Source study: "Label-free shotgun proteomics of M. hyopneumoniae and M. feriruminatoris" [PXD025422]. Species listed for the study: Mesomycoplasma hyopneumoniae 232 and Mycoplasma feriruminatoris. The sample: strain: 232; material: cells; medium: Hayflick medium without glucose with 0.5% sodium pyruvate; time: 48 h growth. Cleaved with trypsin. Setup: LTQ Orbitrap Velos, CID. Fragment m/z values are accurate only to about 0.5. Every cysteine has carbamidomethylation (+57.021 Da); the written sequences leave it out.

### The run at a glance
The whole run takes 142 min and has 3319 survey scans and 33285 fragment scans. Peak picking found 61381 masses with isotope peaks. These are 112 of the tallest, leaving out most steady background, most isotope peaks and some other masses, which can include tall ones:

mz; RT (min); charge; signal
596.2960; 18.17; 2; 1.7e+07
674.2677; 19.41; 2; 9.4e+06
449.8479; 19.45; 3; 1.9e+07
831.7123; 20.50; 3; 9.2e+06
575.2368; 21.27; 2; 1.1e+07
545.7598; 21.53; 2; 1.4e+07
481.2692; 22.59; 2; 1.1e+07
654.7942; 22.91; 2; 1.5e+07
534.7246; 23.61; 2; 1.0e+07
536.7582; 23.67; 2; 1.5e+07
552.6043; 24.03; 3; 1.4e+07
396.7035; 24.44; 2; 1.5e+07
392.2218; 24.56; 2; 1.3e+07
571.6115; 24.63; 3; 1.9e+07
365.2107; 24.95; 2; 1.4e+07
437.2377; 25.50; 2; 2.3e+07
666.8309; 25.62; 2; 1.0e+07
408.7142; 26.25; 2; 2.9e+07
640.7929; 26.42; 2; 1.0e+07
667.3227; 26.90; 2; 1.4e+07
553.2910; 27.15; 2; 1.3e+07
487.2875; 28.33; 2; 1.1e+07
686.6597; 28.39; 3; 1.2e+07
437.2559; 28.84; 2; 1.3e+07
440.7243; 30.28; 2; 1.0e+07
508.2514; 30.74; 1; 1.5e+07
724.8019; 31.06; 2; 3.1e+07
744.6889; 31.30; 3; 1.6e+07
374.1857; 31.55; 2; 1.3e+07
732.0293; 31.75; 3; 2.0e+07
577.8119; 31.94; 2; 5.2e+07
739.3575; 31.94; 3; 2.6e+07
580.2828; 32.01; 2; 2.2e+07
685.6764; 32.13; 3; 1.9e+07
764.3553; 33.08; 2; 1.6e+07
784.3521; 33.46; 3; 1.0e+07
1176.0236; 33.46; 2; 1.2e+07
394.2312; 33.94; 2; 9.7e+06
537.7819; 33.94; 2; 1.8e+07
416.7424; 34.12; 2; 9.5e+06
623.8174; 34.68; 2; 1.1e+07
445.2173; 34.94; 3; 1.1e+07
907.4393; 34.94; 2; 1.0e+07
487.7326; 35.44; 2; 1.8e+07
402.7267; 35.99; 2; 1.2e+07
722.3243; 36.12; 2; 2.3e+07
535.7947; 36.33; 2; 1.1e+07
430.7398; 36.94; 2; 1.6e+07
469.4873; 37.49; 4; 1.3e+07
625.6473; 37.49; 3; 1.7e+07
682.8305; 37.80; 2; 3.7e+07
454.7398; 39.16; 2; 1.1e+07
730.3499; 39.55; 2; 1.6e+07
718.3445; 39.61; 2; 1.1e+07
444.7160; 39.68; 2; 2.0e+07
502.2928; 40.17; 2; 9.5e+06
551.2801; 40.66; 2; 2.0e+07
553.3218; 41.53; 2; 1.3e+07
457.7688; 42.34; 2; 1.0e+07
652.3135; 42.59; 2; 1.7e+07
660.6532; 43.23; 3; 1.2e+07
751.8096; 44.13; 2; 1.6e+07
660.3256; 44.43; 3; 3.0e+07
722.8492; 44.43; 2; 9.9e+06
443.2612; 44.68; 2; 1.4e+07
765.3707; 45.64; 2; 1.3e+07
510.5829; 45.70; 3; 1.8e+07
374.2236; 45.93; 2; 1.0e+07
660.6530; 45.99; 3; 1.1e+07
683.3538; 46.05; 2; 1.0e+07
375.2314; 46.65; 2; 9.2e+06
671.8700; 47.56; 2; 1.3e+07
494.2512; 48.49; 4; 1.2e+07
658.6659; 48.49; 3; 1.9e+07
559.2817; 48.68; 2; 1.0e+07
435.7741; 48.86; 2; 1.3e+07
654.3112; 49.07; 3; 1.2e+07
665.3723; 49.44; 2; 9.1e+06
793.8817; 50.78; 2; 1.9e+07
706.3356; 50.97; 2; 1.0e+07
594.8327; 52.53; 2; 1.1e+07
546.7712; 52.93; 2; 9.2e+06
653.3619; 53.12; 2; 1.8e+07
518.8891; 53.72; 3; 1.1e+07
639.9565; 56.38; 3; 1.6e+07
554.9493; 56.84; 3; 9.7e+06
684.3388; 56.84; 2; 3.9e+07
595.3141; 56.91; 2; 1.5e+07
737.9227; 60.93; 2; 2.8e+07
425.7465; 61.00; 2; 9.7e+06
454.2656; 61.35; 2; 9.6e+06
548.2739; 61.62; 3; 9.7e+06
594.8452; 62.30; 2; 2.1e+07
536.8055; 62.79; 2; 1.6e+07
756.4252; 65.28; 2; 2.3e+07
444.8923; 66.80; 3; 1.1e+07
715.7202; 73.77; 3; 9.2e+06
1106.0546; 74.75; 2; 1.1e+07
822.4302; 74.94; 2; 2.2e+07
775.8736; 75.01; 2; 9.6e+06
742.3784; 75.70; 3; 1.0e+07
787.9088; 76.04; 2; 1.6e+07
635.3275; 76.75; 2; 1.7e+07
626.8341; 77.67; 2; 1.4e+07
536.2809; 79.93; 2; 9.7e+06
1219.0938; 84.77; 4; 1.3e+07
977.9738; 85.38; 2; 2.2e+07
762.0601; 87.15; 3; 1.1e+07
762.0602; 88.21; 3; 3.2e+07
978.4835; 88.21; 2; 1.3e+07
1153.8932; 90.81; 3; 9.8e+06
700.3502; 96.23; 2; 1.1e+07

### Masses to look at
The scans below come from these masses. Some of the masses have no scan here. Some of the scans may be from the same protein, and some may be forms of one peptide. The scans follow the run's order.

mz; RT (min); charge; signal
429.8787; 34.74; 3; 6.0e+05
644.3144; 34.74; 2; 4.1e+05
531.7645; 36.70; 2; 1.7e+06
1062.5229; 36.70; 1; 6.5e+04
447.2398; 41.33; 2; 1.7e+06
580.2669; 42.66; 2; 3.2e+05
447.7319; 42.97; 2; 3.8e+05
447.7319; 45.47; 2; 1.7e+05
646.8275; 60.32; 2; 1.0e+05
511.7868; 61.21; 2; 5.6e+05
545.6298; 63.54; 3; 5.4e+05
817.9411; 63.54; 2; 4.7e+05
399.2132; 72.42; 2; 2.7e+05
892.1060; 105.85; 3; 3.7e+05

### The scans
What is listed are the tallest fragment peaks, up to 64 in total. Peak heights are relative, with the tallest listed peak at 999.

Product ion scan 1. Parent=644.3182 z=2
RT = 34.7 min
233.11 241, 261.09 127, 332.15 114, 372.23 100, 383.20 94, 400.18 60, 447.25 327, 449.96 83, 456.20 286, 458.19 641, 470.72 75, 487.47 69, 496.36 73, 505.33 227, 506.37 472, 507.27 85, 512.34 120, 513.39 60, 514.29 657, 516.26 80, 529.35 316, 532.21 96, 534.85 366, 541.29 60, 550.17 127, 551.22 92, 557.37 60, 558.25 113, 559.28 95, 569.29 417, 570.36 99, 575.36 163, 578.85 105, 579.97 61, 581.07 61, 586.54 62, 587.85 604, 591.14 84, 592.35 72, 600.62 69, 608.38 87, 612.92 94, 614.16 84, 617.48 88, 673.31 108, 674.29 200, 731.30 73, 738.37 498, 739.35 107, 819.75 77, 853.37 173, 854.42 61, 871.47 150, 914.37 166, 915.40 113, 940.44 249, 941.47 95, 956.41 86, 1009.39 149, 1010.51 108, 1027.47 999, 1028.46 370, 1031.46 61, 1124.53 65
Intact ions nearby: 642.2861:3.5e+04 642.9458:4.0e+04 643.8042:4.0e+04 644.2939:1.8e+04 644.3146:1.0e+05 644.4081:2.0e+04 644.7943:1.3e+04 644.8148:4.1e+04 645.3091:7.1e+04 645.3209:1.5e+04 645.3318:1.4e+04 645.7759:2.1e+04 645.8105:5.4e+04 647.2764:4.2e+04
Ion assignments: {"233.11": "a(2)", "261.09": "b(2)", "332.15": "y(3)", "447.25": "y(4)", "470.72": "y(8)²⁺", "514.29": "y(9)²⁺", "532.21": "b(5)-H2O", "550.17": "b(5)", "557.37": "y(5)-H2O", "558.25": "y(5)-NH3", "575.36": "y(5)", "587.85": "y(10)²⁺", "738.37": "y(6)", "739.35": "y(6) iso1", "853.37": "y(7)", "854.42": "y(7) iso1", "940.44": "y(8)", "941.47": "y(8) iso1", "956.41": "b(8)", "1027.47": "y(9)", "1028.46": "y(9) iso1", "1124.53": "b(10)-NH3"}
Candidate peptides:
1. LFSSDYQN[Deamidated]GKK [0.98]
Protein: Lppt protein (mhp384, Q600S0, Mesomycoplasma hyopneumoniae)

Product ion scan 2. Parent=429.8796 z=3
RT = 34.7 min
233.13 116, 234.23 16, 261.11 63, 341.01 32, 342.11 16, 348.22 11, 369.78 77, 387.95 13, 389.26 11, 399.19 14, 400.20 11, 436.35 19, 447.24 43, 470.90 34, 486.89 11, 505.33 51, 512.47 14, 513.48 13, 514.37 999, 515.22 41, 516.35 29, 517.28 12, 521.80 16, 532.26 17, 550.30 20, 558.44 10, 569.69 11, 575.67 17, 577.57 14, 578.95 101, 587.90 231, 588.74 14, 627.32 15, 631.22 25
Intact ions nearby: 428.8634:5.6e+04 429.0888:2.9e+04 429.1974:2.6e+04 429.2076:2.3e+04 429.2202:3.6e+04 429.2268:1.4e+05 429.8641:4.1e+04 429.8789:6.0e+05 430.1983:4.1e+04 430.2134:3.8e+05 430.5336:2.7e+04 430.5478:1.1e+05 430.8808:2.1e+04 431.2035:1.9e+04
Same neutral mass as scan 1, at another charge and at about the same time. Recurring here: scan 1's b(2), y(4), y(8)²⁺, y(9)²⁺ and y(10)²⁺.
Ion assignments: {"233.13": "a(2)", "261.11": "b(2)", "369.78": "y(6)²⁺", "447.24": "y(4)", "470.90": "y(8)²⁺", "505.33": "y(9)-H2O²⁺", "514.37": "y(9)²⁺", "578.95": "y(10)-H2O²⁺", "587.90": "y(10)²⁺"}
Candidate peptides:
1. LFSSDYQN[Deamidated]GKK [0.95]
Protein: Lppt protein (mhp384, Q600S0, Mesomycoplasma hyopneumoniae)

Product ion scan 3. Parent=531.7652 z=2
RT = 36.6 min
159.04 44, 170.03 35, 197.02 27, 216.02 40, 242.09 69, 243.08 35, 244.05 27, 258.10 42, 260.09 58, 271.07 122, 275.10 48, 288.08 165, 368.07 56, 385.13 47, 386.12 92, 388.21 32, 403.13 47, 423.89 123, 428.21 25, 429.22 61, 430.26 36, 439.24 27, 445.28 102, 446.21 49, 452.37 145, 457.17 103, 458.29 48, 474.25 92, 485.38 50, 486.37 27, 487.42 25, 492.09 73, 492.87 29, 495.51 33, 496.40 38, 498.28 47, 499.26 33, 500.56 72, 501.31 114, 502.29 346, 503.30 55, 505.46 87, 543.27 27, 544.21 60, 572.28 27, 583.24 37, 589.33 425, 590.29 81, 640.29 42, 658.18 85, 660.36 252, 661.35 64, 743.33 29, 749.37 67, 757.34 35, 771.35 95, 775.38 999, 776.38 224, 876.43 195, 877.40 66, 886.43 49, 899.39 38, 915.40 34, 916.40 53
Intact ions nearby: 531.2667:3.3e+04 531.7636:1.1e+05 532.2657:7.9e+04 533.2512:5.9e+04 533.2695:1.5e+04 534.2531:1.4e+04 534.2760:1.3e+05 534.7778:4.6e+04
Ion assignments: {"258.10": "y(2)-NH3", "260.09": "a(2)", "271.07": "b(2)-NH3", "275.10": "y(2)", "288.08": "b(2)", "385.13": "b(3)-H2O", "386.12": "b(3)-NH3", "388.21": "y(3)", "403.13": "b(3)", "428.21": "y(4)-NH3", "445.28": "y(4)", "457.17": "b(4)-NH3", "474.25": "b(4)", "502.29": "y(5)", "503.30": "y(5) iso1", "543.27": "b(5)-H2O", "572.28": "y(6)-NH3", "589.33": "y(6)", "590.29": "y(6) iso1", "660.36": "y(7)", "661.35": "y(7) iso1", "757.34": "y(8)-H2O", "775.38": "y(8)", "776.38": "y(8) iso1", "876.43": "y(9)", "877.40": "y(9) iso1", "899.39": "b(9)-NH3", "916.40": "b(9)"}
Candidate peptides:
1. WTDASGGLQK [0.99]
Protein: Lppt protein (mhp384, Q600S0, Mesomycoplasma hyopneumoniae)

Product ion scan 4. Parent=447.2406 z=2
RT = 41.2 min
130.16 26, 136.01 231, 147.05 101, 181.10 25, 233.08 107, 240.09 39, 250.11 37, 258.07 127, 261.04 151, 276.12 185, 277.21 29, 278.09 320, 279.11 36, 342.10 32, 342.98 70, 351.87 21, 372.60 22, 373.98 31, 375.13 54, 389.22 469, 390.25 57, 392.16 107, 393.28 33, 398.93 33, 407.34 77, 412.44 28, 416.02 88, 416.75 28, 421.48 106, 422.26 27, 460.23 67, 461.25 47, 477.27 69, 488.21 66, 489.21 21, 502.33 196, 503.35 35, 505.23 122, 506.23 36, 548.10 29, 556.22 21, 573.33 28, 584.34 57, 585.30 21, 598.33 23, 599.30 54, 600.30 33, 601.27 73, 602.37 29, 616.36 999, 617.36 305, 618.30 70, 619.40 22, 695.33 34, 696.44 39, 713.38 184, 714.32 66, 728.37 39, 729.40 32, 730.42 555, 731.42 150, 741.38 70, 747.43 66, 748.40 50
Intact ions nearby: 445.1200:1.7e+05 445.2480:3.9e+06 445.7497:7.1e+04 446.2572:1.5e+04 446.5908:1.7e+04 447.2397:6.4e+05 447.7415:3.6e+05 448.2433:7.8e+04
Ion assignments: {"147.05": "y(1)", "250.11": "a(2)", "258.07": "y(2)-H2O", "261.04": "b(2)-NH3", "276.12": "y(2)", "278.09": "b(2)", "375.13": "b(3)-NH3", "389.22": "y(3)", "390.25": "y(3) iso1", "392.16": "b(3)", "393.28": "b(3) iso1", "477.27": "a(4)", "488.21": "b(4)-NH3", "489.21": "b(4)-NH3 iso1", "502.33": "y(4)", "503.35": "y(4) iso1", "505.23": "b(4)", "506.23": "b(4) iso1", "598.33": "y(5)-H2O", "599.30": "y(5)-NH3", "601.27": "b(5)-NH3", "602.37": "b(5)-NH3 iso1", "616.36": "y(5)", "617.36": "y(5) iso1", "713.38": "y(6)-NH3", "714.32": "y(6)-NH3 iso1", "730.42": "y(6)", "731.42": "y(6) iso1", "747.43": "b(6)"}
Candidate peptides:
1. YNNILEK [0.99]
Protein: Lppt protein (mhp384, Q600S0, Mesomycoplasma hyopneumoniae)

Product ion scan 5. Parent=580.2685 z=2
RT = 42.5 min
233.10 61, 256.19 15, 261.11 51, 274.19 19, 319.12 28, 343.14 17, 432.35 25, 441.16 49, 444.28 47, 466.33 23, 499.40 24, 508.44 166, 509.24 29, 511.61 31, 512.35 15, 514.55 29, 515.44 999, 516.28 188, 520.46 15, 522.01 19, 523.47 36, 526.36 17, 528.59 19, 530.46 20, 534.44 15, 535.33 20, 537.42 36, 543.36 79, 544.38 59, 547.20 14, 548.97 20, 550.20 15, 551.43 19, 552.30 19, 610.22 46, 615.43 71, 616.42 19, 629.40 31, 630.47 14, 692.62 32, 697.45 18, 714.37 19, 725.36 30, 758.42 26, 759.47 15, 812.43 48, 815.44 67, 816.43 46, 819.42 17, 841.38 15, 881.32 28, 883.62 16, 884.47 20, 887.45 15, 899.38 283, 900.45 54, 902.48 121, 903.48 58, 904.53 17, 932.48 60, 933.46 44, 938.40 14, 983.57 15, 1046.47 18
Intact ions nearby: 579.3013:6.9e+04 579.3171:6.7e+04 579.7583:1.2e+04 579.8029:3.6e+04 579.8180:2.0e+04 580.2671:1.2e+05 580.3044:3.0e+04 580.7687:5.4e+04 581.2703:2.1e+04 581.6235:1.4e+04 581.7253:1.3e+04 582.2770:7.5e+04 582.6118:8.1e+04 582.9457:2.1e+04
Against scan 1, the neutral mass is about 128.10 Da lighter. Recurring here: scan 1's b(2). Moved by the same mass: that scan's y(4) to 319.12 (y(3) here), y(6) to 610.22 (y(5) here), y(7) to 725.36 (y(6) here), y(8) to 812.43 (y(7) here), y(9) to 899.38 (y(8) here).
Ion assignments: {"233.10": "a(2)", "261.11": "b(2)", "319.12": "y(3)", "610.22": "y(5)", "725.36": "y(6)", "812.43": "y(7)", "881.32": "y(8)-H2O", "899.38": "y(8)", "900.45": "y(8) iso1"}
Candidate peptides:
1. LFSSDYQN[Deamidated]GK [0.95]
Protein: Lppt protein (mhp384, Q600S0, Mesomycoplasma hyopneumoniae)

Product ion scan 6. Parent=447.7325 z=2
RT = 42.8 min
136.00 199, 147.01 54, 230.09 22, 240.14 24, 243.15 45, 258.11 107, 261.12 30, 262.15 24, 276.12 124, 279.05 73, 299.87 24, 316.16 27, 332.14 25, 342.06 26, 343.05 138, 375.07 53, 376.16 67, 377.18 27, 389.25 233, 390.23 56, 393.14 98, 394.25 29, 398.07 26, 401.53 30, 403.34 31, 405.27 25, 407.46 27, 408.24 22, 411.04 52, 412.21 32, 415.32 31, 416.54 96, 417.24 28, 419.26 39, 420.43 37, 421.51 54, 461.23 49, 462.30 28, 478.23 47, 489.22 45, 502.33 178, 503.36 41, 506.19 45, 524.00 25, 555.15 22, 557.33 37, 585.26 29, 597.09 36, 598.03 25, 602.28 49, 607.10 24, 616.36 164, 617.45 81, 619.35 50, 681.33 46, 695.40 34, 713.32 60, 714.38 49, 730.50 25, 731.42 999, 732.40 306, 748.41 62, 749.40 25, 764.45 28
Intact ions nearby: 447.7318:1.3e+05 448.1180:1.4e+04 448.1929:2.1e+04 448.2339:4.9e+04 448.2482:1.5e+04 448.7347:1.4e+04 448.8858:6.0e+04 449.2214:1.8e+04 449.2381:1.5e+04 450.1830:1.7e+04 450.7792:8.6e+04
Compared with scan 4, this peptide measures about 0.98 Da heavier. The peaks in common include scan 4's y(2), y(3), y(4) and y(5).
Ion assignments: {"258.11": "y(2)-H2O", "261.12": "b(2)-H2O", "276.12": "y(2)", "279.05": "b(2)", "375.07": "b(3)-H2O", "376.16": "b(3)-NH3", "389.25": "y(3)", "390.23": "y(3) iso1", "393.14": "b(3)", "394.25": "b(3) iso1", "489.22": "b(4)-NH3", "502.33": "y(4)", "503.36": "y(4) iso1", "506.19": "b(4)", "602.28": "b(5)-NH3", "616.36": "y(5)", "617.45": "y(5) iso1", "619.35": "b(5)", "731.42": "y(6)", "732.40": "y(6) iso1", "748.41": "b(6)", "749.40": "b(6) iso1"}
Candidate peptides:
1. YN[Deamidated]NILEK [0.98]
Protein: Lppt protein (mhp384, Q600S0, Mesomycoplasma hyopneumoniae)

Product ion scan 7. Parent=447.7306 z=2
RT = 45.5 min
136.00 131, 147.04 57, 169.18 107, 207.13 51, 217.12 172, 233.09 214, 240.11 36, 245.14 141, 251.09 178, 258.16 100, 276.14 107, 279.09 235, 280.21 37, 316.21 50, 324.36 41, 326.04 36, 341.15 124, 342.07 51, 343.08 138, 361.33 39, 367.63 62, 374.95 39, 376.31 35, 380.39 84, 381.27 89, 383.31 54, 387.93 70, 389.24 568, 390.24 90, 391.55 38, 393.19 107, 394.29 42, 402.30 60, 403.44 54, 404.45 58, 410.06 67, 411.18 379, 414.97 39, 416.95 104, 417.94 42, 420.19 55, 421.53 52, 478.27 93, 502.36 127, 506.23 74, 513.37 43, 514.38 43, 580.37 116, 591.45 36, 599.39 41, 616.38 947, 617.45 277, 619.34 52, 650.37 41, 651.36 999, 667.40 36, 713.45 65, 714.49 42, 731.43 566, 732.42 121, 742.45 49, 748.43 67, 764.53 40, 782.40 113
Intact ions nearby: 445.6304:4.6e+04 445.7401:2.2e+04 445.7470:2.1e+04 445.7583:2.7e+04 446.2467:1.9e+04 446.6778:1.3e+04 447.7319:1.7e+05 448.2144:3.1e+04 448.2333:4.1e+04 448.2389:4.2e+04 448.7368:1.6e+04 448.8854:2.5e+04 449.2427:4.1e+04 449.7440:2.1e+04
Same precursor as scan 6, but 3 min later. Shared peaks include that scan's b(4), b(5), b(6), y(2), y(3), y(4), y(5) and y(6).
Ion assignments: {"147.04": "y(1)", "251.09": "a(2)", "258.16": "y(2)-H2O", "276.14": "y(2)", "279.09": "b(2)", "389.24": "y(3)", "390.24": "y(3) iso1", "393.19": "b(3)", "478.27": "a(4)", "502.36": "y(4)", "506.23": "b(4)", "599.39": "y(5)-NH3", "616.38": "y(5)", "617.45": "y(5) iso1", "619.34": "b(5)", "713.45": "y(6)-H2O", "731.43": "y(6)", "732.42": "y(6) iso1", "748.43": "b(6)"}
Candidate peptides:
1. YN[Deamidated]NILEK [0.99]
Protein: Lppt protein (mhp384, Q600S0, Mesomycoplasma hyopneumoniae)

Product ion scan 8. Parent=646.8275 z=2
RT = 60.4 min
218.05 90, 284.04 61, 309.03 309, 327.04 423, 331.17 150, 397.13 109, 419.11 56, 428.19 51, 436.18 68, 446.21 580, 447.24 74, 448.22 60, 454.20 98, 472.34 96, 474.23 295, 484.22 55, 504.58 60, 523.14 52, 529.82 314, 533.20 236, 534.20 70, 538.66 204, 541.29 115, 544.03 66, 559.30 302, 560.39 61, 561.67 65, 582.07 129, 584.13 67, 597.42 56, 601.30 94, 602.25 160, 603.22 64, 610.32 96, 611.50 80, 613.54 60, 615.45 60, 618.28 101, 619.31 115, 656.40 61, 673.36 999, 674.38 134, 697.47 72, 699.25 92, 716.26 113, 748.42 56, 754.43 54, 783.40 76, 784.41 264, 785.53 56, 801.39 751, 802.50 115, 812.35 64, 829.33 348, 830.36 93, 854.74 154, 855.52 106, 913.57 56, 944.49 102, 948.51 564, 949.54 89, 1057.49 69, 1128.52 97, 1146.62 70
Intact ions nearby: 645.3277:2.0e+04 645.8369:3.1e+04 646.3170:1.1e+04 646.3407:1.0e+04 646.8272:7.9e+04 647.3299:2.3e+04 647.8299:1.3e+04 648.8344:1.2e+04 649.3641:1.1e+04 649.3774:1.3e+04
Ion assignments: {"218.05": "y(2)", "327.04": "b(3)-H2O", "331.17": "y(3)", "428.19": "y(4)-H2O", "446.21": "y(4)", "447.24": "y(4) iso1", "474.23": "b(4)-H2O", "529.82": "y(9)-H2O²⁺", "538.66": "y(9)²⁺", "541.29": "y(5)-H2O", "559.30": "y(5)", "560.39": "y(5) iso1", "602.25": "b(5)-H2O", "656.40": "y(6)-NH3", "673.36": "y(6)", "674.38": "y(6) iso1", "716.26": "b(6)-H2O", "783.40": "y(7)-H2O", "784.41": "y(7)-NH3", "785.53": "y(7)-NH3 iso1", "801.39": "y(7)", "802.50": "y(7) iso1", "829.33": "b(7)-H2O", "948.51": "y(8)", "949.54": "y(8) iso1", "1057.49": "b(9)-H2O", "1128.52": "b(10)-H2O"}
Candidate peptides:
1. ESQFQNLDLAK [0.99]
Protein: Lppt protein (mhp384, Q600S0, Mesomycoplasma hyopneumoniae)

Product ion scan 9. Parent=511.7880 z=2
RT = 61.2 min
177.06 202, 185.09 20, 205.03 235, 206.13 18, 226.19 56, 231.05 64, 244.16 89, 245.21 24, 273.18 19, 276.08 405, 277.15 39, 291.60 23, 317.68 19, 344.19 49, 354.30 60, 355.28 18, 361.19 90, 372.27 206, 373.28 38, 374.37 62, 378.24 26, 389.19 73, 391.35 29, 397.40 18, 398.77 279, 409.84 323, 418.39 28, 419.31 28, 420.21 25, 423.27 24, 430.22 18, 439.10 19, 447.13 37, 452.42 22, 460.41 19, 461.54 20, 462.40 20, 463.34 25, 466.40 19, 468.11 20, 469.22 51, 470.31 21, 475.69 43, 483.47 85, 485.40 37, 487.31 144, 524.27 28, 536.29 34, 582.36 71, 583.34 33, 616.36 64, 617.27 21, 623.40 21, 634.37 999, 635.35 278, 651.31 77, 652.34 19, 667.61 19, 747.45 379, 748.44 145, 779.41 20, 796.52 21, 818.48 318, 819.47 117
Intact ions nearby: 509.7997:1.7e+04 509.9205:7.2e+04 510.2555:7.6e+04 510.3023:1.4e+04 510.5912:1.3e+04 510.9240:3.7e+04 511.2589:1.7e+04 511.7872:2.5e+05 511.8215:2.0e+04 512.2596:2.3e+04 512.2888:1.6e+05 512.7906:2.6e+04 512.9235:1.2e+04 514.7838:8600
Ion assignments: {"177.06": "a(2)", "205.03": "b(2)", "226.19": "y(2)-H2O", "244.16": "y(2)", "276.08": "b(3)", "354.30": "y(3)-H2O", "361.19": "a(4)", "372.27": "y(3)", "373.28": "y(3) iso1", "389.19": "b(4)", "409.84": "y(7)²⁺", "469.22": "y(4)-H2O", "483.47": "y(8)²⁺", "487.31": "y(4)", "536.29": "b(5)", "616.36": "y(5)-H2O", "634.37": "y(5)", "635.35": "y(5) iso1", "651.31": "b(6)", "652.34": "b(6) iso1", "747.45": "y(6)", "748.44": "y(6) iso1", "779.41": "b(7)", "818.48": "y(7)", "819.47": "y(7) iso1"}
Candidate peptides:
1. GFALFDKPK [0.99]
Protein: Lppt protein (mhp384, Q600S0, Mesomycoplasma hyopneumoniae)

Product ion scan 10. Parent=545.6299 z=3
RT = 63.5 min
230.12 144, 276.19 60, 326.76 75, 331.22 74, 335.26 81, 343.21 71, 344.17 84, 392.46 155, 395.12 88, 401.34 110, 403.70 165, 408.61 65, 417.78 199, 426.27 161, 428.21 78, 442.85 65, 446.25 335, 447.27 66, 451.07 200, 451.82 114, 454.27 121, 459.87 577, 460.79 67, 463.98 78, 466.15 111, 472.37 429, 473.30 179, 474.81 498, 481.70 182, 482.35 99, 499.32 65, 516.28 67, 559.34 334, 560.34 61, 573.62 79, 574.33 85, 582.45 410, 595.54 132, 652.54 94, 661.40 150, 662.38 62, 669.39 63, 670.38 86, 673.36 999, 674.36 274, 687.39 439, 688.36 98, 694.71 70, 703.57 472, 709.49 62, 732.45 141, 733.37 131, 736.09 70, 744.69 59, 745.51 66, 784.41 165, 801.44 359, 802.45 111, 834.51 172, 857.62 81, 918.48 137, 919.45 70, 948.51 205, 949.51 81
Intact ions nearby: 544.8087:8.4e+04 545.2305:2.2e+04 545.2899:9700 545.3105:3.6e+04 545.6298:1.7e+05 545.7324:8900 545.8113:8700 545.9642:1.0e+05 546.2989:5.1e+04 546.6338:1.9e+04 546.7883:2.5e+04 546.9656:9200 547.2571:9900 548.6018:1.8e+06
Relative to scan 8, the neutral mass is about 342.23 Da heavier. Recurring here: that scan's y(3), y(4), y(6), y(7) and y(8).
Ion assignments: {"230.12": "b(2)", "331.22": "y(3)", "343.21": "b(3)", "344.17": "b(6)²⁺", "401.34": "y(7)²⁺", "417.78": "b(7)²⁺", "428.21": "y(4)-H2O", "446.25": "y(4)", "447.27": "y(4) iso1", "454.27": "b(4)-H2O", "472.37": "b(4)", "473.30": "b(4) iso1", "474.81": "y(8)²⁺", "481.70": "b(8)²⁺", "559.34": "y(5) or b(5)", "582.45": "y(10)²⁺", "595.54": "b(10)²⁺", "669.39": "b(6)-H2O", "670.38": "b(6)-NH3", "673.36": "y(6)", "674.36": "y(6) iso1", "687.39": "b(6)", "688.36": "b(6) iso1", "703.57": "y(12)²⁺", "709.49": "b(12)²⁺", "784.41": "y(7)-NH3", "801.44": "y(7)", "802.45": "y(7) iso1", "834.51": "b(7)", "948.51": "y(8)", "949.51": "y(8) iso1"}
Candidate peptides:
1. TKIESQFQNLDLAK [0.99]
Protein: Lppt protein (mhp384, Q600S0, Mesomycoplasma hyopneumoniae)

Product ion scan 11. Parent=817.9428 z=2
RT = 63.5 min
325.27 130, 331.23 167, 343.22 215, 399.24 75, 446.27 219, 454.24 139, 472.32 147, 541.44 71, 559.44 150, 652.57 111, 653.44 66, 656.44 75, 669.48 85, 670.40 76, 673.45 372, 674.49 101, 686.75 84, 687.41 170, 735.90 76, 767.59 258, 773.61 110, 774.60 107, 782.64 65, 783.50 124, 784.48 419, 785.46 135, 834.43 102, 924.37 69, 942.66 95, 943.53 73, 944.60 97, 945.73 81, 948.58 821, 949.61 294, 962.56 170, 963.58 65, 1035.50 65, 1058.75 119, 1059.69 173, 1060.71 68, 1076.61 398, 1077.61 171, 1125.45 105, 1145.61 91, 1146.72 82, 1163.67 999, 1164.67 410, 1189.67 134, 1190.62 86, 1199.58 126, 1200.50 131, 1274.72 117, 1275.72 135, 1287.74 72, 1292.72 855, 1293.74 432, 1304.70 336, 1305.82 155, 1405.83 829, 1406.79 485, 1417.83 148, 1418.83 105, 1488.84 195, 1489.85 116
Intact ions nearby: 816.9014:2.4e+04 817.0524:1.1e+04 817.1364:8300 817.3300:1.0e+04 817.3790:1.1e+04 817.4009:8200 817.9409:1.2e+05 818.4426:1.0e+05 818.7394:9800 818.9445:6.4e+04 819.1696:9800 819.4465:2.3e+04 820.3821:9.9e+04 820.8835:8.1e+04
Same neutral mass as scan 10, at another charge and at about the same time. The peaks in common include scan 10's b(3), b(4), b(6), b(7), y(3), y(4), y(6) and y(8).
Ion assignments: {"325.27": "b(3)-H2O", "331.23": "y(3)", "343.22": "b(3)", "446.27": "y(4)", "454.24": "b(4)-H2O", "472.32": "b(4)", "559.44": "y(5) or b(5)", "656.44": "y(6)-NH3", "669.48": "b(6)-H2O", "673.45": "y(6)", "674.49": "y(6) iso1", "687.41": "b(6)", "735.90": "b(13)-H2O²⁺", "767.59": "y(13)²⁺", "783.50": "y(7)-H2O", "784.48": "y(7)-NH3", "785.46": "y(7)-NH3 iso1", "834.43": "b(7)", "944.60": "b(8)-H2O", "948.58": "y(8)", "949.61": "y(8) iso1", "962.56": "b(8)", "963.58": "b(8) iso1", "1059.69": "y(9)-NH3 or b(9)-NH3", "1076.61": "y(9)", "1077.61": "y(9) iso1", "1145.61": "y(10)-H2O", "1146.72": "y(10)-H2O iso1", "1163.67": "y(10)", "1164.67": "y(10) iso1", "1189.67": "b(10)", "1190.62": "b(10) iso1", "1274.72": "y(11)-H2O", "1275.72": "y(11)-NH3", "1287.74": "b(11)-NH3", "1292.72": "y(11)", "1293.74": "y(11) iso1", "1304.70": "b(11)", "1305.82": "b(11) iso1", "1405.83": "y(12)", "1406.79": "y(12) iso1", "1417.83": "b(12)", "1418.83": "b(12) iso1", "1488.84": "b(13)", "1489.85": "b(13) iso1"}
Candidate peptides:
1. TKIESQFQNLDLAK [0.99]
Protein: Lppt protein (mhp384, Q600S0, Mesomycoplasma hyopneumoniae)

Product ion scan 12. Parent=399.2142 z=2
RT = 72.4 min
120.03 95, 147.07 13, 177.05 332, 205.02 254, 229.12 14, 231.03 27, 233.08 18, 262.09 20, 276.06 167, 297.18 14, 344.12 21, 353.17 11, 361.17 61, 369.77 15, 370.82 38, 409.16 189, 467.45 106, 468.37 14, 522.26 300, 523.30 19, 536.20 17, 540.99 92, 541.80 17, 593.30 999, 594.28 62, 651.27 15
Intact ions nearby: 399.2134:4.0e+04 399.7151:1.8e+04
Against scan 9, this peptide measures about 225.15 Da lighter. Shared peaks include that scan's b(2), b(3), b(5) and b(6). Shifted by that mass: that scan's y(3) to 147.07 (y(1) here), y(4) to 262.09 (y(2) here), y(5) to 409.16 (y(3) here), y(6) to 522.26 (y(4) here), y(7) to 593.30 (y(5) here).
Ion assignments: {"120.03": "immonium F", "147.07": "y(1)", "177.05": "a(2)", "205.02": "b(2)", "262.09": "y(2)", "276.06": "b(3)", "361.17": "a(4)", "370.82": "y(6)²⁺", "409.16": "y(3)", "522.26": "y(4)", "523.30": "y(4) iso1", "536.20": "b(5)", "593.30": "y(5)", "594.28": "y(5) iso1", "651.27": "b(6)"}
Candidate peptides:
1. GFALFDK [0.99]
Protein: Lppt protein (mhp384, Q600S0, Mesomycoplasma hyopneumoniae)

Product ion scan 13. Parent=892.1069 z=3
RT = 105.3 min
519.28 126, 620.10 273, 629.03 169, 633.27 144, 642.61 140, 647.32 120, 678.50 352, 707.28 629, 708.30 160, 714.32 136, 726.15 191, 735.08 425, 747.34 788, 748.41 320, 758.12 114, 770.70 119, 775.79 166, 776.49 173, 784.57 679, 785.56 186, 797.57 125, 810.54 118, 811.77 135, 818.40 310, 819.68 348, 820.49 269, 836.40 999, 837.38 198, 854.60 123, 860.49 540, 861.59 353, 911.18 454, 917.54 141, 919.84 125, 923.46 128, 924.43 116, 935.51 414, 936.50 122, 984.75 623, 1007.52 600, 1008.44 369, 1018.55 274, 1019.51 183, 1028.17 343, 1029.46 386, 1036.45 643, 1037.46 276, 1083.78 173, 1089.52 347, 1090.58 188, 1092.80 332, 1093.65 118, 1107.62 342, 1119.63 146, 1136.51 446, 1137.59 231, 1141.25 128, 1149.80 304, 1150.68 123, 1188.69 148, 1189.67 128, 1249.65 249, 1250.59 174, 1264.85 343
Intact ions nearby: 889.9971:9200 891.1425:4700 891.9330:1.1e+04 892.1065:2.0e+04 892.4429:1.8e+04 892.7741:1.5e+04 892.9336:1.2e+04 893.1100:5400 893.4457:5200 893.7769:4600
Ion assignments: {"620.10": "b(12)-H2O²⁺ or y(5)", "629.03": "b(12)²⁺", "678.50": "b(13)²⁺", "707.28": "y(6)", "708.30": "y(6) iso1", "714.32": "b(6)", "735.08": "b(14)²⁺", "784.57": "b(15)²⁺", "836.40": "y(7)", "837.38": "y(7) iso1", "917.54": "y(8)-H2O", "935.51": "y(8)", "936.50": "y(8) iso1", "984.75": "b(19)²⁺", "1018.55": "y(9)-H2O", "1019.51": "y(9)-H2O iso1", "1028.17": "b(20)²⁺", "1036.45": "y(9)", "1037.46": "y(9) iso1", "1083.78": "b(21)-H2O²⁺", "1092.80": "b(21)²⁺", "1107.62": "y(10)", "1149.80": "b(22)²⁺", "1188.69": "y(11)-H2O", "1189.67": "y(11)-H2O iso1", "1264.85": "b(24)²⁺"}
Candidate peptides:
1. SHDFLNAPAATMVLVATVESENTEK [0.99]
Protein: Lppt protein (mhp384, Q600S0, Mesomycoplasma hyopneumoniae)

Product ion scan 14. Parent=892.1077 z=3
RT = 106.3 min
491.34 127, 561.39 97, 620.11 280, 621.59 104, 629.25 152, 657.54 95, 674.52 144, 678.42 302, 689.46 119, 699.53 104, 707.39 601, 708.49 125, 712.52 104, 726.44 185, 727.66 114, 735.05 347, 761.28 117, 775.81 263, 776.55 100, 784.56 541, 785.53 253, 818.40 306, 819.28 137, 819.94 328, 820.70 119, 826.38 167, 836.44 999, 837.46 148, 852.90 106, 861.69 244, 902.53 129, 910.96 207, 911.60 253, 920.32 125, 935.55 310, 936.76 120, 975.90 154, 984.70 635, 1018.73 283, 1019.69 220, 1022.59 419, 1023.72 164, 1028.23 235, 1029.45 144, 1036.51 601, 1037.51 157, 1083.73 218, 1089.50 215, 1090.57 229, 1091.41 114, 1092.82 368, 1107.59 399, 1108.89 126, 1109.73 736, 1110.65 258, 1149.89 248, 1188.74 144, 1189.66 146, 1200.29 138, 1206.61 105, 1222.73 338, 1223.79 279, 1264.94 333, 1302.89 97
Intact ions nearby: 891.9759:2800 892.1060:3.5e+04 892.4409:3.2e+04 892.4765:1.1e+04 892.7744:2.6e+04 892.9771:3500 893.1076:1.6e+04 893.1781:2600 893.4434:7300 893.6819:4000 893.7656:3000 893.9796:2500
The same precursor as scan 13. Shared peaks include scan 13's b(21)²⁺, b(22)²⁺, b(24)²⁺, y(6), y(7), y(8), y(9) and y(10).
Ion assignments: {"491.34": "y(4)", "678.42": "b(13)²⁺", "707.39": "y(6)", "708.49": "y(6) iso1", "735.05": "b(14)²⁺", "784.56": "b(15)²⁺", "819.94": "b(16)²⁺", "836.44": "y(7)", "837.46": "y(7) iso1", "861.69": "y(16)²⁺ or b(17)-H2O²⁺", "920.32": "b(18)²⁺", "935.55": "y(8)", "984.70": "b(19)²⁺", "1028.23": "b(20)²⁺", "1036.51": "y(9)", "1037.51": "y(9) iso1", "1083.73": "b(21)-H2O²⁺", "1090.57": "y(10)-NH3", "1091.41": "y(10)-NH3 iso1", "1092.82": "b(21)²⁺", "1107.59": "y(10)", "1149.89": "b(22)²⁺", "1189.66": "y(11)-NH3", "1200.29": "b(23)²⁺", "1206.61": "y(11)", "1264.94": "b(24)²⁺"}
Candidate peptides:
1. SHDFLNAPAATMVLVATVESENTEK [0.99]
Protein: Lppt protein (mhp384, Q600S0, Mesomycoplasma hyopneumoniae)

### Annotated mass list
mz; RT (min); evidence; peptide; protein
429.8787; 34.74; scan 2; LFSSDYQN[Deamidated]GKK; mhp384
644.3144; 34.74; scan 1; LFSSDYQN[Deamidated]GKK; mhp384
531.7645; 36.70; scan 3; WTDASGGLQK; mhp384
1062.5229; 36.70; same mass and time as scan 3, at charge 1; WTDASGGLQK; mhp384
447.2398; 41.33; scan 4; YNNILEK; mhp384
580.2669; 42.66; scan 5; LFSSDYQN[Deamidated]GK; mhp384
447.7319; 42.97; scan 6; YN[Deamidated]NILEK; mhp384
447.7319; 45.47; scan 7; YN[Deamidated]NILEK; mhp384
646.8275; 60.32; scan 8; ESQFQNLDLAK; mhp384
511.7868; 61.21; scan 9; GFALFDKPK; mhp384
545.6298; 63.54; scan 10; TKIESQFQNLDLAK; mhp384
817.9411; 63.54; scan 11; TKIESQFQNLDLAK; mhp384
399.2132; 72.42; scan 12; GFALFDK; mhp384
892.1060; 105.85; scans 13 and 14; SHDFLNAPAATMVLVATVESENTEK; mhp384

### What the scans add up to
- Scans 1, 2, 3, 4, 5, 6, 7, 8, 9, 10, 11, 12, 13 and 14: 9 peptides of Lppt protein (mhp384, Q600S0, Mesomycoplasma hyopneumoniae). These scans cover residues 796-805, 838-862, 868-878, 885-898, 931-939 and 944-950 of its 957 residues.